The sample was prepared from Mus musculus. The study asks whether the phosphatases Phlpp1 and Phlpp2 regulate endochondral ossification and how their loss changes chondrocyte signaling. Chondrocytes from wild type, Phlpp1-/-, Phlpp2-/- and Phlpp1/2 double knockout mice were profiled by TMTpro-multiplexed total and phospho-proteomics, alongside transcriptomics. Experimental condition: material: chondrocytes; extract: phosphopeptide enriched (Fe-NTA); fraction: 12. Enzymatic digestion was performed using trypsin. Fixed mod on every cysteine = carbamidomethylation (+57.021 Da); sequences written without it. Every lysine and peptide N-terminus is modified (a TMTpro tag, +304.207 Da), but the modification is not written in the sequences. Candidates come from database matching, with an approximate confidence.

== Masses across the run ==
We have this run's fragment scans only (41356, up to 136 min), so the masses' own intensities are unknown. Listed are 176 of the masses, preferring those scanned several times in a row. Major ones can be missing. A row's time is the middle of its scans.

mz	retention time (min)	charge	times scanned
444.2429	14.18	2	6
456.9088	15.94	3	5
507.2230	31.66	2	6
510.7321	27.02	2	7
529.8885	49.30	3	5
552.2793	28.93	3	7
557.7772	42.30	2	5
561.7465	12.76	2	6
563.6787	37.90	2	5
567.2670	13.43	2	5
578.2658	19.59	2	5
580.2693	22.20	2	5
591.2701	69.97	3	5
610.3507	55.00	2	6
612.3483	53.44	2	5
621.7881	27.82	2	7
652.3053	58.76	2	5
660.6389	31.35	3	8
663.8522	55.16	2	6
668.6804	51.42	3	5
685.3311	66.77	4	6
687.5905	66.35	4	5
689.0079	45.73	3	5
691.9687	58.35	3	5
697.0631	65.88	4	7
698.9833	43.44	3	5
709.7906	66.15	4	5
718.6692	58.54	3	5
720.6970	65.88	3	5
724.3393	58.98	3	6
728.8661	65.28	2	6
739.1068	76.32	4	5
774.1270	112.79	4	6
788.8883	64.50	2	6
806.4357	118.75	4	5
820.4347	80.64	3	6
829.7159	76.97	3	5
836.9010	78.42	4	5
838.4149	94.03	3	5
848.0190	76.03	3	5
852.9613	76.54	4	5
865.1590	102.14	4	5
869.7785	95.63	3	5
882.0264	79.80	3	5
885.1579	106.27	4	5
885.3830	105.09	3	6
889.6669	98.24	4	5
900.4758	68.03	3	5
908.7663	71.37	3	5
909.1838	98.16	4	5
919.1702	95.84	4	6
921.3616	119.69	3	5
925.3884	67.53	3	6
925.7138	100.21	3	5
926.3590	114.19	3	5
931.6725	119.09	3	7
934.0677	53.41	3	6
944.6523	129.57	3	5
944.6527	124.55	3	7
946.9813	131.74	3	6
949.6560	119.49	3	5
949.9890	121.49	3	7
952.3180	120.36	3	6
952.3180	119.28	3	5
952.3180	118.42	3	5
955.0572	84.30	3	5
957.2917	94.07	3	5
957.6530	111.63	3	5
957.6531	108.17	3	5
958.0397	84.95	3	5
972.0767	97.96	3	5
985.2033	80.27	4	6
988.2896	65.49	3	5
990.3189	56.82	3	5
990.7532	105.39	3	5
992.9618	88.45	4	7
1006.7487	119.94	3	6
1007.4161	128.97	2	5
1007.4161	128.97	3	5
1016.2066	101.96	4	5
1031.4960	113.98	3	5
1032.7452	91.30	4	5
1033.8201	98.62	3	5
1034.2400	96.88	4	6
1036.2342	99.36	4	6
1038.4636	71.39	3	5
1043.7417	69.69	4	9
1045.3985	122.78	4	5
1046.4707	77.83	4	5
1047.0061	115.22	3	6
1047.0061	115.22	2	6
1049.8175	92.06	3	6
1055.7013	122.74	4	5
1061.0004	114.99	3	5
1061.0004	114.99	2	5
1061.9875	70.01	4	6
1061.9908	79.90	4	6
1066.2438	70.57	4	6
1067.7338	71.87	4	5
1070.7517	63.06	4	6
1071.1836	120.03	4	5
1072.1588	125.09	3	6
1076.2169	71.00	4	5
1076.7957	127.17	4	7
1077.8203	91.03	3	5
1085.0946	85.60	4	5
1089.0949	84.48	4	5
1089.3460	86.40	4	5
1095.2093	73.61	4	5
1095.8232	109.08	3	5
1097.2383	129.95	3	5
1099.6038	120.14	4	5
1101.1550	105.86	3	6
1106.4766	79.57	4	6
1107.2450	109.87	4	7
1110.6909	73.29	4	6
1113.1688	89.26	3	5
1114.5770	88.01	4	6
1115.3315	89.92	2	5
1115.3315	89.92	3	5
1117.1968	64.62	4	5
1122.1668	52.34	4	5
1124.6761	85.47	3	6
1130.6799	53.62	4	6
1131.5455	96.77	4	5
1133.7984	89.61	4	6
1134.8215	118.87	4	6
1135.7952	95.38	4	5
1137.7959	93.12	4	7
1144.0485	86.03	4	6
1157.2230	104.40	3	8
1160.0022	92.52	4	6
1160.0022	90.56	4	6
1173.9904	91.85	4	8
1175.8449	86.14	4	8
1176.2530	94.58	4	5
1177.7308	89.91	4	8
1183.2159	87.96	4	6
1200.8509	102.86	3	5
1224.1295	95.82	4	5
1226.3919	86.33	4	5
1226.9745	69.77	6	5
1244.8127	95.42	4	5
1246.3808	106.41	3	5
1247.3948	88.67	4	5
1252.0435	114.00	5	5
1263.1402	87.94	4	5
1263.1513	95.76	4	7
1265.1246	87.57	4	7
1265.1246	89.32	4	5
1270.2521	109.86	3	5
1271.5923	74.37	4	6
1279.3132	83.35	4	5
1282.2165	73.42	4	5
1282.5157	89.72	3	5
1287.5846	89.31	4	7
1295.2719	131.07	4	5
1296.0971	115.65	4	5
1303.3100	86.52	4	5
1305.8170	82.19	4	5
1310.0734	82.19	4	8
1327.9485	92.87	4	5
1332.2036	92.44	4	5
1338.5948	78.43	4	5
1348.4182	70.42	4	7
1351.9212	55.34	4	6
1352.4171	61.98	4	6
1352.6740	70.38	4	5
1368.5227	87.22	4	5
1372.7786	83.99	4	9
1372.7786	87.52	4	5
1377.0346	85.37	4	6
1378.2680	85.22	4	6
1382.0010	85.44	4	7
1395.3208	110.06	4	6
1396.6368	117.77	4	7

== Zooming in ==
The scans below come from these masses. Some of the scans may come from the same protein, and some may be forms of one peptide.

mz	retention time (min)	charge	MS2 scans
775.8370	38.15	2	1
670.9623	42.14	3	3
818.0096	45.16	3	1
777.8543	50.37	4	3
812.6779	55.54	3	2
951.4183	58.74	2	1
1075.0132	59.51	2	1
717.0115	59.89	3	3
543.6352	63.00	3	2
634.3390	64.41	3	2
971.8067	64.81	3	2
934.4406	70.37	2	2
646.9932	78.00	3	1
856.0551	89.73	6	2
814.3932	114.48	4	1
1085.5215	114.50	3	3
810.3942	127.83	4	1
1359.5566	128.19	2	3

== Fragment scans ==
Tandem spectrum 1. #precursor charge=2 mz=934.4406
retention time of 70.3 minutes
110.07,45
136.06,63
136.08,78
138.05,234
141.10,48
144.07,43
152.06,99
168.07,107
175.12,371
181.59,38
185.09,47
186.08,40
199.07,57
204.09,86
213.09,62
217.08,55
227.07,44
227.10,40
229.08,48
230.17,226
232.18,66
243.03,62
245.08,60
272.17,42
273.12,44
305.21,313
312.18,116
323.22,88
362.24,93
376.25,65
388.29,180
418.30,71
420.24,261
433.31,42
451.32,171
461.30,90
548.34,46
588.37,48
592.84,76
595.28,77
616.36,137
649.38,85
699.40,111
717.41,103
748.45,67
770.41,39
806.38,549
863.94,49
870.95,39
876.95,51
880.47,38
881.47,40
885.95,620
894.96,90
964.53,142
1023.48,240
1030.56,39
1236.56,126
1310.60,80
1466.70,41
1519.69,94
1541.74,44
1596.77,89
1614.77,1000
Peak labels:
* 175.12 = y1 +R
* 595.28 = y5
* 362.24 = b1 +G
* 461.30 = b2 +V
* 548.34 = b3 +S
* 649.38 = b4 +T
* 748.45 = b5 +V
* 964.53 = b7 +TD
* 273.12 = y2-NH3
* 806.38 = y8-H3PO4
* 433.31 = a2
* 305.21 = whole tag
Peptide matches:
* GVSTVTDAAS[+79.9663]GTFDR	98%

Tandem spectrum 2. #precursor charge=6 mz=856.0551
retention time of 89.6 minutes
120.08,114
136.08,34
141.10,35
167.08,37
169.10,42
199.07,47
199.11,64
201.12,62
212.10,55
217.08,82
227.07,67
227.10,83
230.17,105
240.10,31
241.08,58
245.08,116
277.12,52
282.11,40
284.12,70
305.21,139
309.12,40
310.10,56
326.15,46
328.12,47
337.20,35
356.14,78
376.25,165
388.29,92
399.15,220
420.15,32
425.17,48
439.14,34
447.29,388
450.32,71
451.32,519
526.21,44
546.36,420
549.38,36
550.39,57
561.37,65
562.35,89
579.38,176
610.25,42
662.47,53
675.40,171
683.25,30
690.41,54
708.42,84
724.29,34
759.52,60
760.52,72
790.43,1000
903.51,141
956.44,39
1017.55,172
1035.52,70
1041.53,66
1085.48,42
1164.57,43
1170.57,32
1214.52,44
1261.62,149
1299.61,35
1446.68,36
Peak labels:
* 451.32 = y1 +K
* 579.38 = y2 +Q
* 708.42 = y3 +E
* 376.25 = b1 +A
* 447.29 = b2 +A
* 546.36 = b3 +V
* 675.40 = b4 +E
* 790.43 = b5 +D
* 903.51 = b6 +I
* 1017.55 = b7 +N
* 561.37 = y2-H2O
* 562.35 = y2-NH3
* 690.41 = y3-H2O
* 1035.52 = y6-H3PO4
* 1164.57 = y7-H3PO4
* 1261.62 = y8-H3PO4
* 141.10 = int. PA-CO
* 169.10 = int. PA
* 199.11 = int. PE-CO
* 212.10 = int. NP
* 217.08 = int. ED-CO
* 227.07 = int. ED-H2O
* 227.10 = int. PE
* 245.08 = int. ED
* 277.12 = int. EF
* 284.12 = int. PAD
* 326.15 = int. PNN
* 328.12 = int. DDP
* 356.14 = int. PEE
* 399.15 = int. PADD
* 610.25 = int. PADDPN
* 120.08 = Imm-F
* 305.21 = whole tag
Peptide matches:
* AAVEDINPADDPNNQGEDEFEEAEQVREENLPEES[+79.9663]EEQK	90%

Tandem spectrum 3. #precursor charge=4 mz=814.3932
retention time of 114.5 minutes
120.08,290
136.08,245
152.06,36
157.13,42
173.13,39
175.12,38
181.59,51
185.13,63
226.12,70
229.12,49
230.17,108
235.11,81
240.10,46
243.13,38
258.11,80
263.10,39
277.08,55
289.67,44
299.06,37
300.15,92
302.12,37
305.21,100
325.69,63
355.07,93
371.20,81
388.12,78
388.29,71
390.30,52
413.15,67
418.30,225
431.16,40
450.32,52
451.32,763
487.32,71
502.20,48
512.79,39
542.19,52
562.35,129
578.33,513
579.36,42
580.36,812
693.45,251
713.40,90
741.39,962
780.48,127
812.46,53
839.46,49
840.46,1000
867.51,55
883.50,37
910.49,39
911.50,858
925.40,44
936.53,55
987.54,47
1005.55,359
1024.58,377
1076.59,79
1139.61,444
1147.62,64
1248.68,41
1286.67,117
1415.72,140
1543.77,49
Peak labels:
* 451.32 = y1 +K
* 580.36 = y2 +E
* 693.45 = y3 +L
* 780.48 = y4 +S
* 867.51 = y5 +S
* 418.30 = b1 +L
* 578.33 = b2 +C
* 741.39 = b3 +Y
* 840.46 = b4 +V
* 911.50 = b5 +A
* 1024.58 = b6 +L
* 1139.61 = b7 +D
* 1286.67 = b8 +F
* 1415.72 = b9 +E
* 1543.77 = b10 +Q
* 562.35 = y2-H2O
* 936.53 = y6-H3PO4
* 390.30 = a1
* 713.40 = a3
* 812.46 = a4
* 883.50 = a5
* 157.13 = int. AL-CO
* 185.13 = int. AL
* 229.12 = int. LD
* 235.11 = int. DF-CO
* 240.10 = int. EQ-H2O
* 243.13 = int. LE
* 258.11 = int. EQ
* 263.10 = int. DF
* 277.08 = int. EM[+15.9949]
* 300.15 = int. ALD
* 120.08 = Imm-F
* 136.08 = Imm-Y
* 305.21 = whole tag
Peptide matches:
* LCYVALDFEQEM[+15.9949]ATAASS[+79.9663]SSLEK	70%
* LCYVALDFEQEM[+15.9949]ATAAS[+79.9663]SSSLEK	20%
* LCYVALDFEQEM[+15.9949]AT[+79.9663]AASSSSLEK	5%
Same sequence; the site is what is uncertain.

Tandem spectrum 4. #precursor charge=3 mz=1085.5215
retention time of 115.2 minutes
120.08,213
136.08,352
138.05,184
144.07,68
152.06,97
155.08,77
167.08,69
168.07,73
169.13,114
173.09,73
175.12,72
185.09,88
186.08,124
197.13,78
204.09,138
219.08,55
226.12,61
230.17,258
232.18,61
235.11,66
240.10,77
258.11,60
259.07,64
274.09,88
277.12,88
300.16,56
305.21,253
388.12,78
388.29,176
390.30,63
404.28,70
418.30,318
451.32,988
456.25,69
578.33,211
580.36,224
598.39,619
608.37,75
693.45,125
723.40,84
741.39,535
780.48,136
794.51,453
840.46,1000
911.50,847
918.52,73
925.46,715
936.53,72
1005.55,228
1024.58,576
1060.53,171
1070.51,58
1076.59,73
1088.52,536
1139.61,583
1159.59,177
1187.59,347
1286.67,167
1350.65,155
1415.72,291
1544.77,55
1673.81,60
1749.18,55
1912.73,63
Peak labels:
* 451.32 = y1 +K
* 580.36 = y2 +E
* 693.45 = y3 +L
* 780.48 = y4 +S
* 418.30 = b1 +L
* 578.33 = b2 +C
* 741.39 = b3 +Y
* 840.46 = b4 +V
* 911.50 = b5 +A
* 1024.58 = b6 +L
* 1139.61 = b7 +D
* 1286.67 = b8 +F
* 1415.72 = b9 +E
* 936.53 = y6-H3PO4
* 390.30 = a1
* 155.08 = int. AT-H2O
* 173.09 = int. AT
* 219.08 = int. M[+15.9949]A
* 240.10 = int. EQ-H2O
* 258.11 = int. EQ
* 277.12 = int. FE
* 300.16 = int. ALD
* 120.08 = Imm-F
* 136.08 = Imm-Y
* 305.21 = whole tag
Peptide matches:
* LCYVALDFEQEM[+15.9949]ATAASS[+79.9663]SSLEK	45%
* LCYVALDFEQEM[+15.9949]ATAASSS[+79.9663]SLEK	40%
* LCYVALDFEQEM[+15.9949]ATAAS[+79.9663]SSSLEK	10%
Same sequence; the site is what is uncertain.

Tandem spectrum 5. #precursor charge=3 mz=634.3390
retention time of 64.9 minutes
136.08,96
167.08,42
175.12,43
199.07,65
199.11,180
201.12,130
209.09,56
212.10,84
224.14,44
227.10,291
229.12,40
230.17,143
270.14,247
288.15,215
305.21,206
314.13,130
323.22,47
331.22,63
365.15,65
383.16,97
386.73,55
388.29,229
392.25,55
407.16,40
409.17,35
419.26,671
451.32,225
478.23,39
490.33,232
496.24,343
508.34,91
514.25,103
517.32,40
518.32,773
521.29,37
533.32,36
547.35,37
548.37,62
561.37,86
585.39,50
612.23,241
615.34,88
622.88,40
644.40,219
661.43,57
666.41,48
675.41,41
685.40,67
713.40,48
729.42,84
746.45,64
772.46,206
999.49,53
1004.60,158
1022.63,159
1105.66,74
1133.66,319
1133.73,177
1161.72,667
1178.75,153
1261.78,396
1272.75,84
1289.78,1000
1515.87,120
Peak labels:
* 612.23 = y5
* 419.26 = b1 +N
* 518.32 = b2 +V
* 729.42 = b4 +PN
* 1161.72 = b5 +K
* 1289.78 = b6 +Q
* 1515.87 = b8 +PE
* 201.12 = y2-H3PO4
* 288.15 = y3-H3PO4
* 514.25 = y5-H3PO4
* 1272.75 = b6-NH3
* 685.40 = b7-NH3(2+)
* 490.33 = a2
* 1133.73 = a5
* 1261.78 = a6
* 199.11 = int. PE-CO
* 209.09 = int. PE-H2O
* 212.10 = int. PN
* 227.10 = int. PE
* 314.13 = int. PES
* 547.35 = int. NK
* 561.37 = int. KQ
* 644.40 = int. PNK
* 675.41 = int. NKQ
* 772.46 = int. PNKQ
* 305.21 = whole tag
Peptide matches:
* NVPNKQPESS[+79.9663]L	90%
* NVPNKQPES[+79.9663]SL	10%
Same sequence; the site is what is uncertain.

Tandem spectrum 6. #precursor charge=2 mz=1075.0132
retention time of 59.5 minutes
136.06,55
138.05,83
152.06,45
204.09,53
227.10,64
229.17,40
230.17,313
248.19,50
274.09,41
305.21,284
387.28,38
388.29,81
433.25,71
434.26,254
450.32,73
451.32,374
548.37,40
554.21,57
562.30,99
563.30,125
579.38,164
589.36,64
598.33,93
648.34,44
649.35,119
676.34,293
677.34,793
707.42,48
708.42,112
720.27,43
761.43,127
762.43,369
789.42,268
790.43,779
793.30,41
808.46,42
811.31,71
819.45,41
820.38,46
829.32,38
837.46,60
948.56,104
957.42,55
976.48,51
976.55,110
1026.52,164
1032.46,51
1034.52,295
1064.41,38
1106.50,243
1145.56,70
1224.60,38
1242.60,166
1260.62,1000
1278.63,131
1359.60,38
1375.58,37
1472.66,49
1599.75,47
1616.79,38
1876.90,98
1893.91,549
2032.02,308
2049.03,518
Compared with scan 2, this peptide measures about 2982.28 Da lighter. Recurring here: that scan's y1, y2 and y3.
Peak labels:
* 451.32 = y1 +K
* 579.38 = y2 +Q
* 708.42 = y3 +E
* 837.46 = y4 +E
* 1359.60 = y8
* 434.26 = b1 +E
* 563.30 = b2 +E
* 677.34 = b3 +N
* 790.43 = b4 +L
* 1145.56 = b7 +PEE
* 819.45 = y4-H2O
* 649.35 = a3
* 762.43 = a4
* 305.21 = whole tag
Peptide matches:
* EENLPEES[+79.9663]EEQK	99%

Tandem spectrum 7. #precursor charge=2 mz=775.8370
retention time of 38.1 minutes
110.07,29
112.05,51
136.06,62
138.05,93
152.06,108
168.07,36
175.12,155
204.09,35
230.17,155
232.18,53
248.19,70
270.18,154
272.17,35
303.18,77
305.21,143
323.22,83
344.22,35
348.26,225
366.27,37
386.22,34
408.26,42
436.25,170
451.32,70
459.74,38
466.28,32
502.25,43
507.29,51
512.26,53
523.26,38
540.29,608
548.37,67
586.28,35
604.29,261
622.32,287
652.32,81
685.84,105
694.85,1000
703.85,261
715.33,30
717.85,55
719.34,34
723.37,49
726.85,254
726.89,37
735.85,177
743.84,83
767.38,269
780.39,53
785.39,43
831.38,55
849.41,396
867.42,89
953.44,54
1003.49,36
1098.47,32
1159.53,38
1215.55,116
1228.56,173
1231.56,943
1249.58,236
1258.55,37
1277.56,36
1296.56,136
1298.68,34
Peak labels:
* 175.12 = y1 +R
* 303.18 = y2 +Q
* 604.29 = y5 +PGM[+15.9949]
* 436.25 = b1 +M
* 507.29 = b2 +A
* 622.32 = b3 +D
* 723.37 = b4 +T
* 780.39 = b5 +G
* 386.22 = y3-CH4SO
* 540.29 = y5-CH4SO
* 831.38 = y8-H3PO4
* 849.41 = b6-H3PO4
* 1003.49 = b8-H3PO4
* 408.26 = a1
* 726.85 = p-H3PO4(2+)
* 743.84 = p-CH4SO(2+)
* 305.21 = whole tag
Peptide matches:
* MADTGS[+79.9663]PGM[+15.9949]QR	99%

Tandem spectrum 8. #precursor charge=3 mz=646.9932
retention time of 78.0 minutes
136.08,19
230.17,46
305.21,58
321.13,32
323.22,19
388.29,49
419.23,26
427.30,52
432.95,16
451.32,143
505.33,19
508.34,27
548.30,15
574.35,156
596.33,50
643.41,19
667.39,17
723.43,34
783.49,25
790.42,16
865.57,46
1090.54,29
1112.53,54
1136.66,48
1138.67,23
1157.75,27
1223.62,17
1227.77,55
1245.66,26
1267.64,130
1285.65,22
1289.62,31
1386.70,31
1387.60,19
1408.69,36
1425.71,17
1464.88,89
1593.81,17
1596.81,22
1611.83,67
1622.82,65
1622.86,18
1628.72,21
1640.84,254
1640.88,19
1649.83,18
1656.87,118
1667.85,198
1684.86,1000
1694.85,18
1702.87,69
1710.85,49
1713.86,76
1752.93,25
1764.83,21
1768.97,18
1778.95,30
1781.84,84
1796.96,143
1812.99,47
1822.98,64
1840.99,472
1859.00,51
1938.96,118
Peak labels: no assignments
Peptide matches: unassigned

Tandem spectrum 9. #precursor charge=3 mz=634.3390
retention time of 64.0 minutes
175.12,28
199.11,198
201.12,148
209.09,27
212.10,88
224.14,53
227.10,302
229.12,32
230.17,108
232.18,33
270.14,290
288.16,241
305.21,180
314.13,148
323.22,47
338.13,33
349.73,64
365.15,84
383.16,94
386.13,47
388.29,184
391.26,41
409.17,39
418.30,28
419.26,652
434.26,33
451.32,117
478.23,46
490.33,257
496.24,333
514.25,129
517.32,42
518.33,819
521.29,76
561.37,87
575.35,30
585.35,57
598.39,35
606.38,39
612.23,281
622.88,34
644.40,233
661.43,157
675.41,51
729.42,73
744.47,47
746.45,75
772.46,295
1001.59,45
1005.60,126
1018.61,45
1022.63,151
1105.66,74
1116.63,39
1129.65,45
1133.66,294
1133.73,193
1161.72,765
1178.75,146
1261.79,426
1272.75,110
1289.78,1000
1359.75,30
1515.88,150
The same precursor as scan 5. The peaks in common include scan 5's b1, b2, b4, b5, b6, b8 and y5.
Peak labels:
* 386.13 = y3 +SS[+79.9663]L
* 612.23 = y5 +PE
* 419.26 = b1 +N
* 518.33 = b2 +V
* 729.42 = b4 +PN
* 1161.72 = b5 +K
* 1289.78 = b6 +Q
* 1515.88 = b8 +PE
* 201.12 = y2-H3PO4
* 288.16 = y3-H3PO4
* 514.25 = y5-H3PO4
* 1272.75 = b6-NH3
* 391.26 = a1
* 490.33 = a2
* 1133.73 = a5
* 1261.79 = a6
* 199.11 = int. PE-CO
* 209.09 = int. PE-H2O
* 212.10 = int. PN
* 227.10 = int. PE
* 314.13 = int. PES
* 561.37 = int. KQ
* 644.40 = int. PNK
* 675.41 = int. NKQ
* 772.46 = int. PNKQ
* 305.21 = whole tag
Peptide matches:
* NVPNKQPESS[+79.9663]L	85%
* NVPNKQPES[+79.9663]SL	10%
Same sequence; the site is what is uncertain.

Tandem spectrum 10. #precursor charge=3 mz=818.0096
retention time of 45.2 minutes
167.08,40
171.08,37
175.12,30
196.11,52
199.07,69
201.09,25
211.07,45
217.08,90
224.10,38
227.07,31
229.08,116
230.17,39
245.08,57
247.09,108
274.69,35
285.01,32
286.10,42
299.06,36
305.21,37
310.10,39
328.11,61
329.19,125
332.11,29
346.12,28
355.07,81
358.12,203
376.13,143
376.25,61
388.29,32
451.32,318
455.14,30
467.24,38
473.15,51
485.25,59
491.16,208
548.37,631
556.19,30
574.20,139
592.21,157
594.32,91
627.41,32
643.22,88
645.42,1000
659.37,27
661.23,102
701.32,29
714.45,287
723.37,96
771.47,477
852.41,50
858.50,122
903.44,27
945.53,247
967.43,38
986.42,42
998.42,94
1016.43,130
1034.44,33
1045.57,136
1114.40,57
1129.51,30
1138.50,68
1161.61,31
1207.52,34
Peak labels:
* 175.12 = y1 +R
* 329.19 = y3 +PG
* 1114.40 = y10
* 376.25 = b1 +A
* 594.32 = b3 +M[+15.9949]A
* 723.37 = b4 +E
* 852.41 = b5 +E
* 967.43 = b6 +D
* 1138.50 = b8 +NG
* 485.25 = y5-H3PO4
* 701.32 = y7-H3PO4
* 1016.43 = y10-H3PO4
* 1129.51 = y11-H3PO4
* 659.37 = b4-CH4SO
* 903.44 = b6-CH4SO
* 1207.52 = b9-H2O
* 305.21 = whole tag
Peptide matches:
* AM[+15.9949]AEEDNGSIGEETDSS[+79.9663]PGR	70%
* AM[+15.9949]AEEDNGSIGEETDS[+79.9663]SPGR	20%
Same sequence; the site is what is uncertain.

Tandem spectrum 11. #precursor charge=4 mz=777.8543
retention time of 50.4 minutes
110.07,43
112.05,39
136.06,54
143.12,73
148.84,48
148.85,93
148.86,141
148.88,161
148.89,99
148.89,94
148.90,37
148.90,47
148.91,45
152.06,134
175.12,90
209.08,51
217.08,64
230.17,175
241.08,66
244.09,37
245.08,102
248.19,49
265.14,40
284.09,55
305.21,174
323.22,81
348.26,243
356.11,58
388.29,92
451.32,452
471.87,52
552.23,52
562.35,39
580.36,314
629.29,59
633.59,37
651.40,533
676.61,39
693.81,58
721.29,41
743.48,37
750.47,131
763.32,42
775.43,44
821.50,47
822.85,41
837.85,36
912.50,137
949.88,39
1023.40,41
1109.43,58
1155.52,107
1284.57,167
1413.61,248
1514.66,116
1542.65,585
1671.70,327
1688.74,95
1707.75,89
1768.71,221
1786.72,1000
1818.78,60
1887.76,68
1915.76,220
Peak labels:
* 451.32 = y1 +K
* 580.36 = y2 +E
* 651.40 = y3 +A
* 750.47 = y4 +V
* 821.50 = y5 +A
* 775.43 = b4
* 912.50 = b5 +H
* 1155.52 = b6 +Y[+79.9663]
* 1284.57 = b7 +E
* 1413.61 = b8 +E
* 471.87 = b8(3+)
* 1542.65 = b9 +E
* 1671.70 = b10 +E
* 1786.72 = b11 +D
* 1915.76 = b12 +E
* 562.35 = y2-H2O
* 763.32 = b9-NH3(2+)
* 1768.71 = b11-H2O
* 1514.66 = a9
* 1887.76 = a12
* 217.08 = int. ED-CO
* 244.09 = int. DGA
* 245.08 = int. ED
* 110.07 = Imm-H
* 305.21 = whole tag
Peptide matches:
* GRQEHY[+79.9663]EEEEDEEDGAAVAEK	99%

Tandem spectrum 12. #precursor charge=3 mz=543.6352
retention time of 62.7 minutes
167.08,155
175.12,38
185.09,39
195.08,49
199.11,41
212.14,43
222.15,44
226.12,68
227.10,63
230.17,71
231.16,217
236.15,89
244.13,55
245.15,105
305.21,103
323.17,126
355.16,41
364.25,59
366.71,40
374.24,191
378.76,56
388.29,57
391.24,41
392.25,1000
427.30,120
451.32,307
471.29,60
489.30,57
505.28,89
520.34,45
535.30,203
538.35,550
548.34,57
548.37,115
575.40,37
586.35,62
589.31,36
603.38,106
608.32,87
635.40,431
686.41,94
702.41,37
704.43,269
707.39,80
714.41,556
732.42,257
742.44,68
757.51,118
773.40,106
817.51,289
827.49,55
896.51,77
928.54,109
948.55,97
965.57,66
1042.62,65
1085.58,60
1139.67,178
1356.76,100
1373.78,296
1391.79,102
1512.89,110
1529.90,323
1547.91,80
Peak labels:
* 451.32 = y1 +K
* 538.35 = y2 +S
* 635.40 = y3 +P
* 392.25 = b1 +S
* 489.30 = b2 +P
* 586.35 = b3 +P
* 714.41 = b4 +Q
* 827.49 = b5 +I
* 520.34 = y2-H2O
* 704.43 = y4-H3PO4
* 817.51 = y5-H3PO4
* 1042.62 = y7-H3PO4
* 1139.67 = y8-H3PO4
* 471.29 = b2-H2O
* 896.51 = b6-H3PO4
* 364.25 = a1
* 686.41 = a4
* 167.08 = int. PS-H2O
* 185.09 = int. PS
* 226.12 = int. PQ
* 323.17 = int. PPQ
* 305.21 = whole tag
Peptide matches:
* SPPQIS[+79.9663]PSK	99%

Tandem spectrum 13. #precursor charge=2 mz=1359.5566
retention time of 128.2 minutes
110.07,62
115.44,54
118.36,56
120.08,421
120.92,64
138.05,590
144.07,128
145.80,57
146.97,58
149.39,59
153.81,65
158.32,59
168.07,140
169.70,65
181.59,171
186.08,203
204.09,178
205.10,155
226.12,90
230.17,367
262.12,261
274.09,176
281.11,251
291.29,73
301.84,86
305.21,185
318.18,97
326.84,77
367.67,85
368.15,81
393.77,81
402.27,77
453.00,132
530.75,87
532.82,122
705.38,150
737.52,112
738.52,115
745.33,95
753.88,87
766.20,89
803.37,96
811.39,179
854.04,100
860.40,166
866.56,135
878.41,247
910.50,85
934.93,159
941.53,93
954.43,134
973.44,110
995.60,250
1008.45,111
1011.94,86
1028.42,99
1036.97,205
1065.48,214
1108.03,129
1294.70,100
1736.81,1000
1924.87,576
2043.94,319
Peak labels:
* 281.11 = y2 +FD
* 737.52 = b1 +K
* 866.56 = b2 +E
* 995.60 = b3 +E
* 1011.94 = b12-H3PO4(2+)
* 120.08 = Imm-F
* 305.21 = whole tag
Peptide matches:
* KEES[+79.9663]EES[+79.9663]DDDMGFGLFD	90%

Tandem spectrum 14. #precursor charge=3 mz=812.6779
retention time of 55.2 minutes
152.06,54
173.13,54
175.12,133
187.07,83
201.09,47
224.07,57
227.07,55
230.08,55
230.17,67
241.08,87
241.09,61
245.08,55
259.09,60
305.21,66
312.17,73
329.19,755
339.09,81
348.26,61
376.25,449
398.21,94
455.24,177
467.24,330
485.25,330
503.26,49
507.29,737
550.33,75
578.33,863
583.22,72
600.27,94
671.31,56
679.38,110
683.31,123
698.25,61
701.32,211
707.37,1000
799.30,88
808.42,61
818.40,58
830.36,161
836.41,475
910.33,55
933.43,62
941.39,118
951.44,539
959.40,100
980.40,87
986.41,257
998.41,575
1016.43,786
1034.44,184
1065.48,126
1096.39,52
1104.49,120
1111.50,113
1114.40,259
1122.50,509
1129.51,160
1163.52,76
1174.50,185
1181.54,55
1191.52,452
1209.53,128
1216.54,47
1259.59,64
Peak labels:
* 175.12 = y1 +R
* 329.19 = y3 +PG
* 583.22 = y5 +SS[+79.9663]
* 698.25 = y6 +D
* 799.30 = y7 +T
* 1114.40 = y10 +GEE
* 376.25 = b1 +A
* 507.29 = b2 +M
* 578.33 = b3 +A
* 707.37 = b4 +E
* 836.41 = b5 +E
* 951.44 = b6 +D
* 1065.48 = b7 +N
* 1122.50 = b8 +G
* 1209.53 = b9 +S
* 312.17 = y3-NH3
* 398.21 = y4-H3PO4
* 485.25 = y5-H3PO4
* 600.27 = y6-H3PO4
* 701.32 = y7-H3PO4
* 830.36 = y8-H3PO4
* 910.33 = y8-H2O
* 959.40 = y9-H3PO4
* 1016.43 = y10-H3PO4
* 1096.39 = y10-H2O
* 1129.51 = y11-H3PO4
* 1216.54 = y12-H3PO4
* 818.40 = b5-H2O
* 933.43 = b6-H2O
* 1104.49 = b8-H2O
* 1191.52 = b9-H2O
* 348.26 = a1
* 550.33 = a3
* 679.38 = a4
* 808.42 = a5
* 1181.54 = a9
* 187.07 = int. GE
* 201.09 = int. AE
* 227.07 = int. ED-H2O
* 230.08 = int. DN
* 241.08 = int. EE-H2O
* 245.08 = int. ED
* 259.09 = int. EE
* 305.21 = whole tag
Peptide matches:
* AMAEEDNGSIGEETDSS[+79.9663]PGR	95%

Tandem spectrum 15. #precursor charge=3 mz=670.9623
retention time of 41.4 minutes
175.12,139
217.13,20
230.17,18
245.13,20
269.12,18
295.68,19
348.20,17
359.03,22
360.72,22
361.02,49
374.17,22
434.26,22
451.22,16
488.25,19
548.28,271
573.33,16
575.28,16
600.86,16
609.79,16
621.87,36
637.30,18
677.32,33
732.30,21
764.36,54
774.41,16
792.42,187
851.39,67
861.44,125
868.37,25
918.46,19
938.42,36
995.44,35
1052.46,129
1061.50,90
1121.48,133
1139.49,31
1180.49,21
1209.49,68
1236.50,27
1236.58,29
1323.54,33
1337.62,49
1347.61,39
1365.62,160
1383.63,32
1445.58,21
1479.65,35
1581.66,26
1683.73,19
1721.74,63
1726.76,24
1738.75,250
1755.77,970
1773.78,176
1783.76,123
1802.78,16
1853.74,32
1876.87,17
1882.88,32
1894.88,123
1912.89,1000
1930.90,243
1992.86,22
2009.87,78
Peak labels:
* 175.12 = y1 +R
* 548.28 = y4 +PFE
* 677.32 = y5 +E
* 764.36 = y6 +S
* 851.39 = y7 +S
* 938.42 = y8 +S
* 995.44 = y9 +G
* 1052.46 = y10 +G
* 434.26 = b1 +E
* 295.68 = b2(2+) +R
* 792.42 = b4 +SD
* 732.30 = b11(2+)
* 374.17 = y6-NH3(2+)
* 1121.48 = y11-H3PO4
* 1236.50 = y12-H3PO4
* 1323.54 = y13-H3PO4
* 1479.65 = y14-H3PO4
* 573.33 = b2-NH3
* 774.41 = b4-H2O
* 861.44 = b5-H3PO4
* 918.46 = b6-H3PO4
* 488.25 = b7-H3PO4(2+)
* 575.28 = b9-H3PO4(2+)
* 1236.58 = b10-H3PO4
* 1365.62 = b11-H3PO4
* 1445.58 = b11-H2O
Peptide matches:
* ERSDS[+79.9663]GGSSSEPFER	95%

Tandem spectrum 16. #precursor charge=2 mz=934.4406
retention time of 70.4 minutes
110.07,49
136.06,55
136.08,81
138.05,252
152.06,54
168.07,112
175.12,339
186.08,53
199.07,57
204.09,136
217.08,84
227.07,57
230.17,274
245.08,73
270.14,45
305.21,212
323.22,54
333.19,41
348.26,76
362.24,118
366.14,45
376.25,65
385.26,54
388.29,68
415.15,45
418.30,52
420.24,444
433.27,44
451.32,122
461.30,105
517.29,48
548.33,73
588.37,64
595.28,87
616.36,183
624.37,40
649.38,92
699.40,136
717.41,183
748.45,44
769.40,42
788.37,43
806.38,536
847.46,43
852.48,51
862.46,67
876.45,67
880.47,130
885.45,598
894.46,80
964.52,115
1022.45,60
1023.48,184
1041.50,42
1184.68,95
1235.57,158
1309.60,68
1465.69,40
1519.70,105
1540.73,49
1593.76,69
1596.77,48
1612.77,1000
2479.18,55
The same precursor as scan 1 and at about the same time. The peaks in common include that scan's b1, b2, b3, b4, b5, b7, y1 and y5.
Peak labels:
* 175.12 = y1 +R
* 595.28 = y5
* 362.24 = b1 +G
* 461.30 = b2 +V
* 548.33 = b3 +S
* 649.38 = b4 +T
* 748.45 = b5 +V
* 964.52 = b7 +TD
* 806.38 = y8-H3PO4
* 1022.45 = y10-H3PO4
* 1309.60 = y13-H3PO4
* 885.45 = p-H3PO4(2+)
* 305.21 = whole tag
Peptide matches:
* GVSTVTDAAS[+79.9663]GTFDR	98%

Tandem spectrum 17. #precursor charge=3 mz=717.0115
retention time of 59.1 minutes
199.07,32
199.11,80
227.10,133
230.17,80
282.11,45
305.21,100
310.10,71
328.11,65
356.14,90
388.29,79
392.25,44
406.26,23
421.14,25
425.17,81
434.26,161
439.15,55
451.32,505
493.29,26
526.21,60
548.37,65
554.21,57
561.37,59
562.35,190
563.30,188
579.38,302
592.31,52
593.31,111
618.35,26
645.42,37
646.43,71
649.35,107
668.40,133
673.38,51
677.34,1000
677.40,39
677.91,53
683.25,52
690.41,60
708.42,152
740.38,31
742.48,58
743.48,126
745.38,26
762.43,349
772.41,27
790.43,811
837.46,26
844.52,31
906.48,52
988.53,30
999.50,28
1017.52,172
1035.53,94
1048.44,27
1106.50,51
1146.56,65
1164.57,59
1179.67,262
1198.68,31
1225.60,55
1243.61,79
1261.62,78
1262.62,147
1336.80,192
Same neutral mass as scan 6, in a different charge state and at about the same time. Shared peaks include scan 6's b1, b2, b3, b4, y1, y2, y3 and y4.
Peak labels:
* 451.32 = y1 +K
* 579.38 = y2 +Q
* 708.42 = y3 +E
* 837.46 = y4 +E
* 434.26 = b1 +E
* 563.30 = b2 +E
* 677.34 = b3 +N
* 790.43 = b4 +L
* 561.37 = y2-H2O
* 562.35 = y2-NH3
* 690.41 = y3-H2O
* 906.48 = y5-H3PO4
* 1035.53 = y6-H3PO4
* 1164.57 = y7-H3PO4
* 1261.62 = y8-H3PO4
* 772.41 = b4-H2O
* 999.50 = b6-NH3
* 406.26 = a1
* 649.35 = a3
* 762.43 = a4
* 199.11 = int. PE-CO
* 227.10 = int. PE
* 356.14 = int. PEE
* 305.21 = whole tag
Peptide matches:
* EENLPEES[+79.9663]EEQK	99%

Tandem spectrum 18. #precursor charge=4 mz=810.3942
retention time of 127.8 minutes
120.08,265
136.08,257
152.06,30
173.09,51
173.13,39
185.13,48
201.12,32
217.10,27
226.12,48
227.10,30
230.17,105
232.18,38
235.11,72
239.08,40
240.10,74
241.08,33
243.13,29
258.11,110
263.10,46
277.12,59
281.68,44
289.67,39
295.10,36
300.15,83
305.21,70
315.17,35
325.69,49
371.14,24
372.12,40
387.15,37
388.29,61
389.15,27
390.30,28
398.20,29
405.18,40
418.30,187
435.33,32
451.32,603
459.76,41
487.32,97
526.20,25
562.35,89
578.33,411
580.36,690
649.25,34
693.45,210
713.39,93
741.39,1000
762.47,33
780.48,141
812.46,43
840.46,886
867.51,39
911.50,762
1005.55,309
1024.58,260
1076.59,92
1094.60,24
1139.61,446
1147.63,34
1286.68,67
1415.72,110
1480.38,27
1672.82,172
Peak labels:
* 451.32 = y1 +K
* 580.36 = y2 +E
* 693.45 = y3 +L
* 780.48 = y4 +S
* 867.51 = y5 +S
* 418.30 = b1 +L
* 578.33 = b2 +C
* 741.39 = b3 +Y
* 840.46 = b4 +V
* 911.50 = b5 +A
* 1024.58 = b6 +L
* 1139.61 = b7 +D
* 1286.68 = b8 +F
* 1415.72 = b9 +E
* 1672.82 = b11 +QE
* 562.35 = y2-H2O
* 281.68 = y2-H2O(2+)
* 762.47 = y4-H2O
* 1094.60 = y8-H3PO4
* 390.30 = a1
* 713.39 = a3
* 812.46 = a4
* 173.09 = int. AT
* 173.13 = int. SL-CO
* 185.13 = int. AL
* 201.12 = int. SL
* 235.11 = int. DF-CO
* 240.10 = int. EQ-H2O
* 243.13 = int. LE
* 258.11 = int. EQ
* 263.10 = int. DF
* 277.12 = int. FE
* 300.15 = int. ALD
* 315.17 = int. ATAA
* 371.14 = int. QEM-H2O
* 387.15 = int. EQE
* 389.15 = int. QEM
* 405.18 = int. FEQ
* 120.08 = Imm-F
* 136.08 = Imm-Y
* 305.21 = whole tag
Peptide matches:
* LCYVALDFEQEMATAAS[+79.9663]SSSLEK	50%
* LCYVALDFEQEMATAASS[+79.9663]SSLEK	40%
* LCYVALDFEQEMAT[+79.9663]AASSSSLEK	5%
Same sequence; the site is what is uncertain.

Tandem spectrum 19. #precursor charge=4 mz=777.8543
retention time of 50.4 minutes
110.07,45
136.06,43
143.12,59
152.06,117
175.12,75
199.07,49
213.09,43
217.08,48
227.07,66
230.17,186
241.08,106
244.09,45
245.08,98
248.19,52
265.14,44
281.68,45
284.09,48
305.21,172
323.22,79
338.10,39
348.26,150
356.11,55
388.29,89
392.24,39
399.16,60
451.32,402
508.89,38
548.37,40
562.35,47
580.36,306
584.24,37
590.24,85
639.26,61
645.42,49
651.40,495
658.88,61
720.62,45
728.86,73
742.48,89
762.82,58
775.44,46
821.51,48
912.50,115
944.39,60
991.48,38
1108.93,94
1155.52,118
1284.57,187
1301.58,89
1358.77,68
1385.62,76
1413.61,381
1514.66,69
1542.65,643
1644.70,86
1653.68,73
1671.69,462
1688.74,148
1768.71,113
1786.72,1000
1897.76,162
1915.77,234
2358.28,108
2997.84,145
Same precursor as scan 11 and at about the same time. The peaks in common include scan 11's b9, b10, b11, b12, y1, y2, y3 and y5.
Peak labels:
* 451.32 = y1 +K
* 580.36 = y2 +E
* 651.40 = y3 +A
* 821.51 = y5 +AV
* 775.44 = b4
* 912.50 = b5 +H
* 1155.52 = b6 +Y[+79.9663]
* 1284.57 = b7 +E
* 1413.61 = b8 +E
* 1542.65 = b9 +E
* 1671.69 = b10 +E
* 1786.72 = b11 +D
* 1915.77 = b12 +E
* 639.26 = b12(3+)
* 720.62 = b14(3+) +ED
* 1108.93 = b15(2+) +G
* 562.35 = y2-H2O
* 281.68 = y2-H2O(2+)
* 762.82 = b9-H2O(2+)
* 1653.68 = b10-H2O
* 1768.71 = b11-H2O
* 1897.76 = b12-H2O
* 1385.62 = a8
* 1514.66 = a9
* 217.08 = int. ED-CO
* 227.07 = int. ED-H2O
* 244.09 = int. DGA
* 245.08 = int. ED
* 110.07 = Imm-H
* 305.21 = whole tag
Peptide matches:
* GRQEHY[+79.9663]EEEEDEEDGAAVAEK	99%

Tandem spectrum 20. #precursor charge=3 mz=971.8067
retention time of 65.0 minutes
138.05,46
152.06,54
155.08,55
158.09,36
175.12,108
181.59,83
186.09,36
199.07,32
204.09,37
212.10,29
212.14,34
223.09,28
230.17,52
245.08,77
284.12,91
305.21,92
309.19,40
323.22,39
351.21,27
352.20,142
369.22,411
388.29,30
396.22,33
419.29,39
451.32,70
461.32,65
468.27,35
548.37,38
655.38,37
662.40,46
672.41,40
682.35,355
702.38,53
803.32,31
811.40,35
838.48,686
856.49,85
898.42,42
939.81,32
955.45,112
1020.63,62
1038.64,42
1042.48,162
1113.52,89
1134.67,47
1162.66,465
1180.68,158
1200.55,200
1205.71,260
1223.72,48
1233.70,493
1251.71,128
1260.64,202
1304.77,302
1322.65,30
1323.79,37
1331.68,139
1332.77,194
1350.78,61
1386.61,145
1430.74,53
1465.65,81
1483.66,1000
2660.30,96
Peak labels:
* 175.12 = y1 +R
* 369.22 = y3 +PP
* 682.35 = y6 +PSE
* 811.40 = y7 +E
* 898.42 = y8 +S
* 955.45 = y9 +G
* 1042.48 = y10 +S
* 1113.52 = y11 +A
* 1200.55 = y12 +S
* 1386.61 = y14 +GE
* 1483.66 = y15 +P
* 461.32 = b1 +R
* 672.41 = b4 +PGG
* 1260.64 = b9
* 1331.68 = b10 +A
* 1430.74 = b11 +V
* 158.09 = y1-NH3
* 351.21 = y3-H2O
* 352.20 = y3-NH3
* 1465.65 = y15-H2O
* 655.38 = b4-NH3
* 838.48 = b6-H3PO4
* 468.27 = b7-H3PO4(2+)
* 1162.66 = b9-H3PO4
* 1233.70 = b10-H3PO4
* 1332.77 = b11-H3PO4
* 155.08 = int. PG
* 186.09 = int. NA
* 212.10 = int. PGG
* 284.12 = int. PGE
* 396.22 = int. PLNA
* 305.21 = whole tag
Peptide matches:
* RPGGPS[+79.9663]PLNAVPGESASGSEPSEPPR	99%

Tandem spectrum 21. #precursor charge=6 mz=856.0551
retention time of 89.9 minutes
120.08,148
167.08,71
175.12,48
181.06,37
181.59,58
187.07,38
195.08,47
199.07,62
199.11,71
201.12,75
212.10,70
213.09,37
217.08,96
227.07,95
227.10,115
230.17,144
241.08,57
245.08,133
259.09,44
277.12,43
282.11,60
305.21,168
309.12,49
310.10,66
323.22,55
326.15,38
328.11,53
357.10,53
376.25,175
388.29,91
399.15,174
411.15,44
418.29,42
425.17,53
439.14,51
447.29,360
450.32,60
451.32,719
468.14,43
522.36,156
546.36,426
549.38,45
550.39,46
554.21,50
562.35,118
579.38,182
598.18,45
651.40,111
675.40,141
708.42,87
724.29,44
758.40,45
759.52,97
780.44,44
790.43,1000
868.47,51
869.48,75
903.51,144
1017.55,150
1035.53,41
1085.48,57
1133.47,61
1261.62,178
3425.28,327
The same precursor as scan 2 and at about the same time. The peaks in common include that scan's b3, b4, b5, b6, b7, y1, y2 and y3.
Peak labels:
* 451.32 = y1 +K
* 579.38 = y2 +Q
* 708.42 = y3 +E
* 376.25 = b1 +A
* 447.29 = b2 +A
* 546.36 = b3 +V
* 675.40 = b4 +E
* 790.43 = b5 +D
* 903.51 = b6 +I
* 1017.55 = b7 +N
* 562.35 = y2-NH3
* 1035.53 = y6-H3PO4
* 1261.62 = y8-H3PO4
* 187.07 = int. AD
* 199.11 = int. PE-CO
* 212.10 = int. NP
* 213.09 = int. DP
* 217.08 = int. ED-CO
* 227.07 = int. ED-H2O
* 227.10 = int. PE
* 241.08 = int. EE-H2O
* 245.08 = int. ED
* 259.09 = int. EE
* 277.12 = int. EF
* 326.15 = int. PNN
* 328.11 = int. DDP
* 399.15 = int. PADD
* 120.08 = Imm-F
* 305.21 = whole tag
Peptide matches:
* AAVEDINPADDPNNQGEDEFEEAEQVREENLPEES[+79.9663]EEQK	90%

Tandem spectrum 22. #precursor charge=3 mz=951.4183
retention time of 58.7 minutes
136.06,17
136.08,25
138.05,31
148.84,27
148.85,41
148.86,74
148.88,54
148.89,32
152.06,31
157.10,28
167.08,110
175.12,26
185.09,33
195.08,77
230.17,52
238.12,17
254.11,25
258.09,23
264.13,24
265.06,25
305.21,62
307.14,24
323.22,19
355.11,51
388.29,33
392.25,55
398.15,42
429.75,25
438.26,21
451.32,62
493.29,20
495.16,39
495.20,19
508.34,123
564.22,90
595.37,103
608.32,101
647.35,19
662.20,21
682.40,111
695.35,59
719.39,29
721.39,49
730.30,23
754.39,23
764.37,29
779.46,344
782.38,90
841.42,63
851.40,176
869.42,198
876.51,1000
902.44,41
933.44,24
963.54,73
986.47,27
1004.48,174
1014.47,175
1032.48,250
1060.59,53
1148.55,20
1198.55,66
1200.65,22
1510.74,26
Peak labels:
* 451.32 = y1 +K
* 508.34 = y2 +G
* 595.37 = y3 +S
* 682.40 = y4 +S
* 779.46 = y5 +P
* 876.51 = y6 +P
* 963.54 = y7 +S
* 1060.59 = y8 +P
* 392.25 = b1 +S
* 493.29 = b2 +T
* 608.32 = b3 +D
* 695.35 = b4 +S
* 782.38 = b5 +S
* 869.42 = b6 +S
* 1032.48 = b7 +Y
* 429.75 = y6-H2O(2+)
* 1200.65 = y10-H3PO4
* 764.37 = b5-H2O
* 851.40 = b6-H2O
* 1014.47 = b7-H2O
* 1198.55 = b9-H3PO4
* 754.39 = a5
* 841.42 = a6
* 1004.48 = a7
* 157.10 = int. PS-CO
* 167.08 = int. PS-H2O
* 185.09 = int. PS
* 258.09 = int. PC
* 265.06 = int. PS[+79.9663]
* 136.08 = Imm-Y
* 305.21 = whole tag
Peptide matches:
* STDSSSYPS[+79.9663]PCAS[+79.9663]PSPPSSGK picked at isotope +1	99%

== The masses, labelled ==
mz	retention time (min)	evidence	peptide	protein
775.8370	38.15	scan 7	MADTGS[+79.9663]PGM[+15.9949]QR	Kif1b
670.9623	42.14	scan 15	ERSDS[+79.9663]GGSSSEPFER	Prrc2a
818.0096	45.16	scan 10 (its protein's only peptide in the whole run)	AM[+15.9949]AEEDNGSIGEETDSS[+79.9663]PGR (site uncertain)	Stim1 (rests on one peptide)
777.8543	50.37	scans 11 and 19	GRQEHY[+79.9663]EEEEDEEDGAAVAEK	Golim4
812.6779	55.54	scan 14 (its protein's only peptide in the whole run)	AMAEEDNGSIGEETDSS[+79.9663]PGR	Stim1 (rests on one peptide)
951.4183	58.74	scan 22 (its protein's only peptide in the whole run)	STDSSSYPS[+79.9663]PCAS[+79.9663]PSPPSSGK picked at isotope +1	Ythdc2 (rests on one peptide)
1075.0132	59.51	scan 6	EENLPEES[+79.9663]EEQK	Golim4
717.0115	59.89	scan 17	EENLPEES[+79.9663]EEQK	Golim4
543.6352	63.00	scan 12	SPPQIS[+79.9663]PSK	Bcas3
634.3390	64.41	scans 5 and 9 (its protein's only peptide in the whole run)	NVPNKQPESS[+79.9663]L (site uncertain)	Slc30a1 (rests on one peptide)
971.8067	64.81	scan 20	RPGGPS[+79.9663]PLNAVPGESASGSEPSEPPR	Prrc2a
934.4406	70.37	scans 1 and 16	GVSTVTDAAS[+79.9663]GTFDR	Bcas3
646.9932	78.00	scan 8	no label	-
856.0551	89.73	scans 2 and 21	AAVEDINPADDPNNQGEDEFEEAEQVREENLPEES[+79.9663]EEQK	Golim4
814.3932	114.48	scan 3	LCYVALDFEQEM[+15.9949]ATAASS[+79.9663]SSLEK (site uncertain)	Actg1 (or a close relative)
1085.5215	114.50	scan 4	LCYVALDFEQEM[+15.9949]ATAASS[+79.9663]SSLEK (site uncertain)	Actg1 (or a close relative)
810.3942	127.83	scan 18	LCYVALDFEQEMATAAS[+79.9663]SSSLEK (site uncertain)	Actg1 (or a close relative)
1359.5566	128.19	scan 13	KEES[+79.9663]EES[+79.9663]DDDMGFGLFD	Rplp2

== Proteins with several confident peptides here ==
- Scans 1, 12 and 16: 2 peptides of BCAS3 microtubule associated cell migration factor (Bcas3, Q8CCN5). These scans cover residues 565-573 and 814-828 of its 928 residues.
- Scans 2, 6, 11, 17, 19 and 21: 3 peptides of Golgi integral membrane protein 4 (Golim4, Q8BXA1). These scans cover residues 506-544 and 628-648 of its 655 residues.
- Scans 15 and 20: 2 peptides of Protein PRRC2A (Prrc2a, Q7TSC1). These scans cover residues 757-771 and 1682-1707 of its 2158 residues.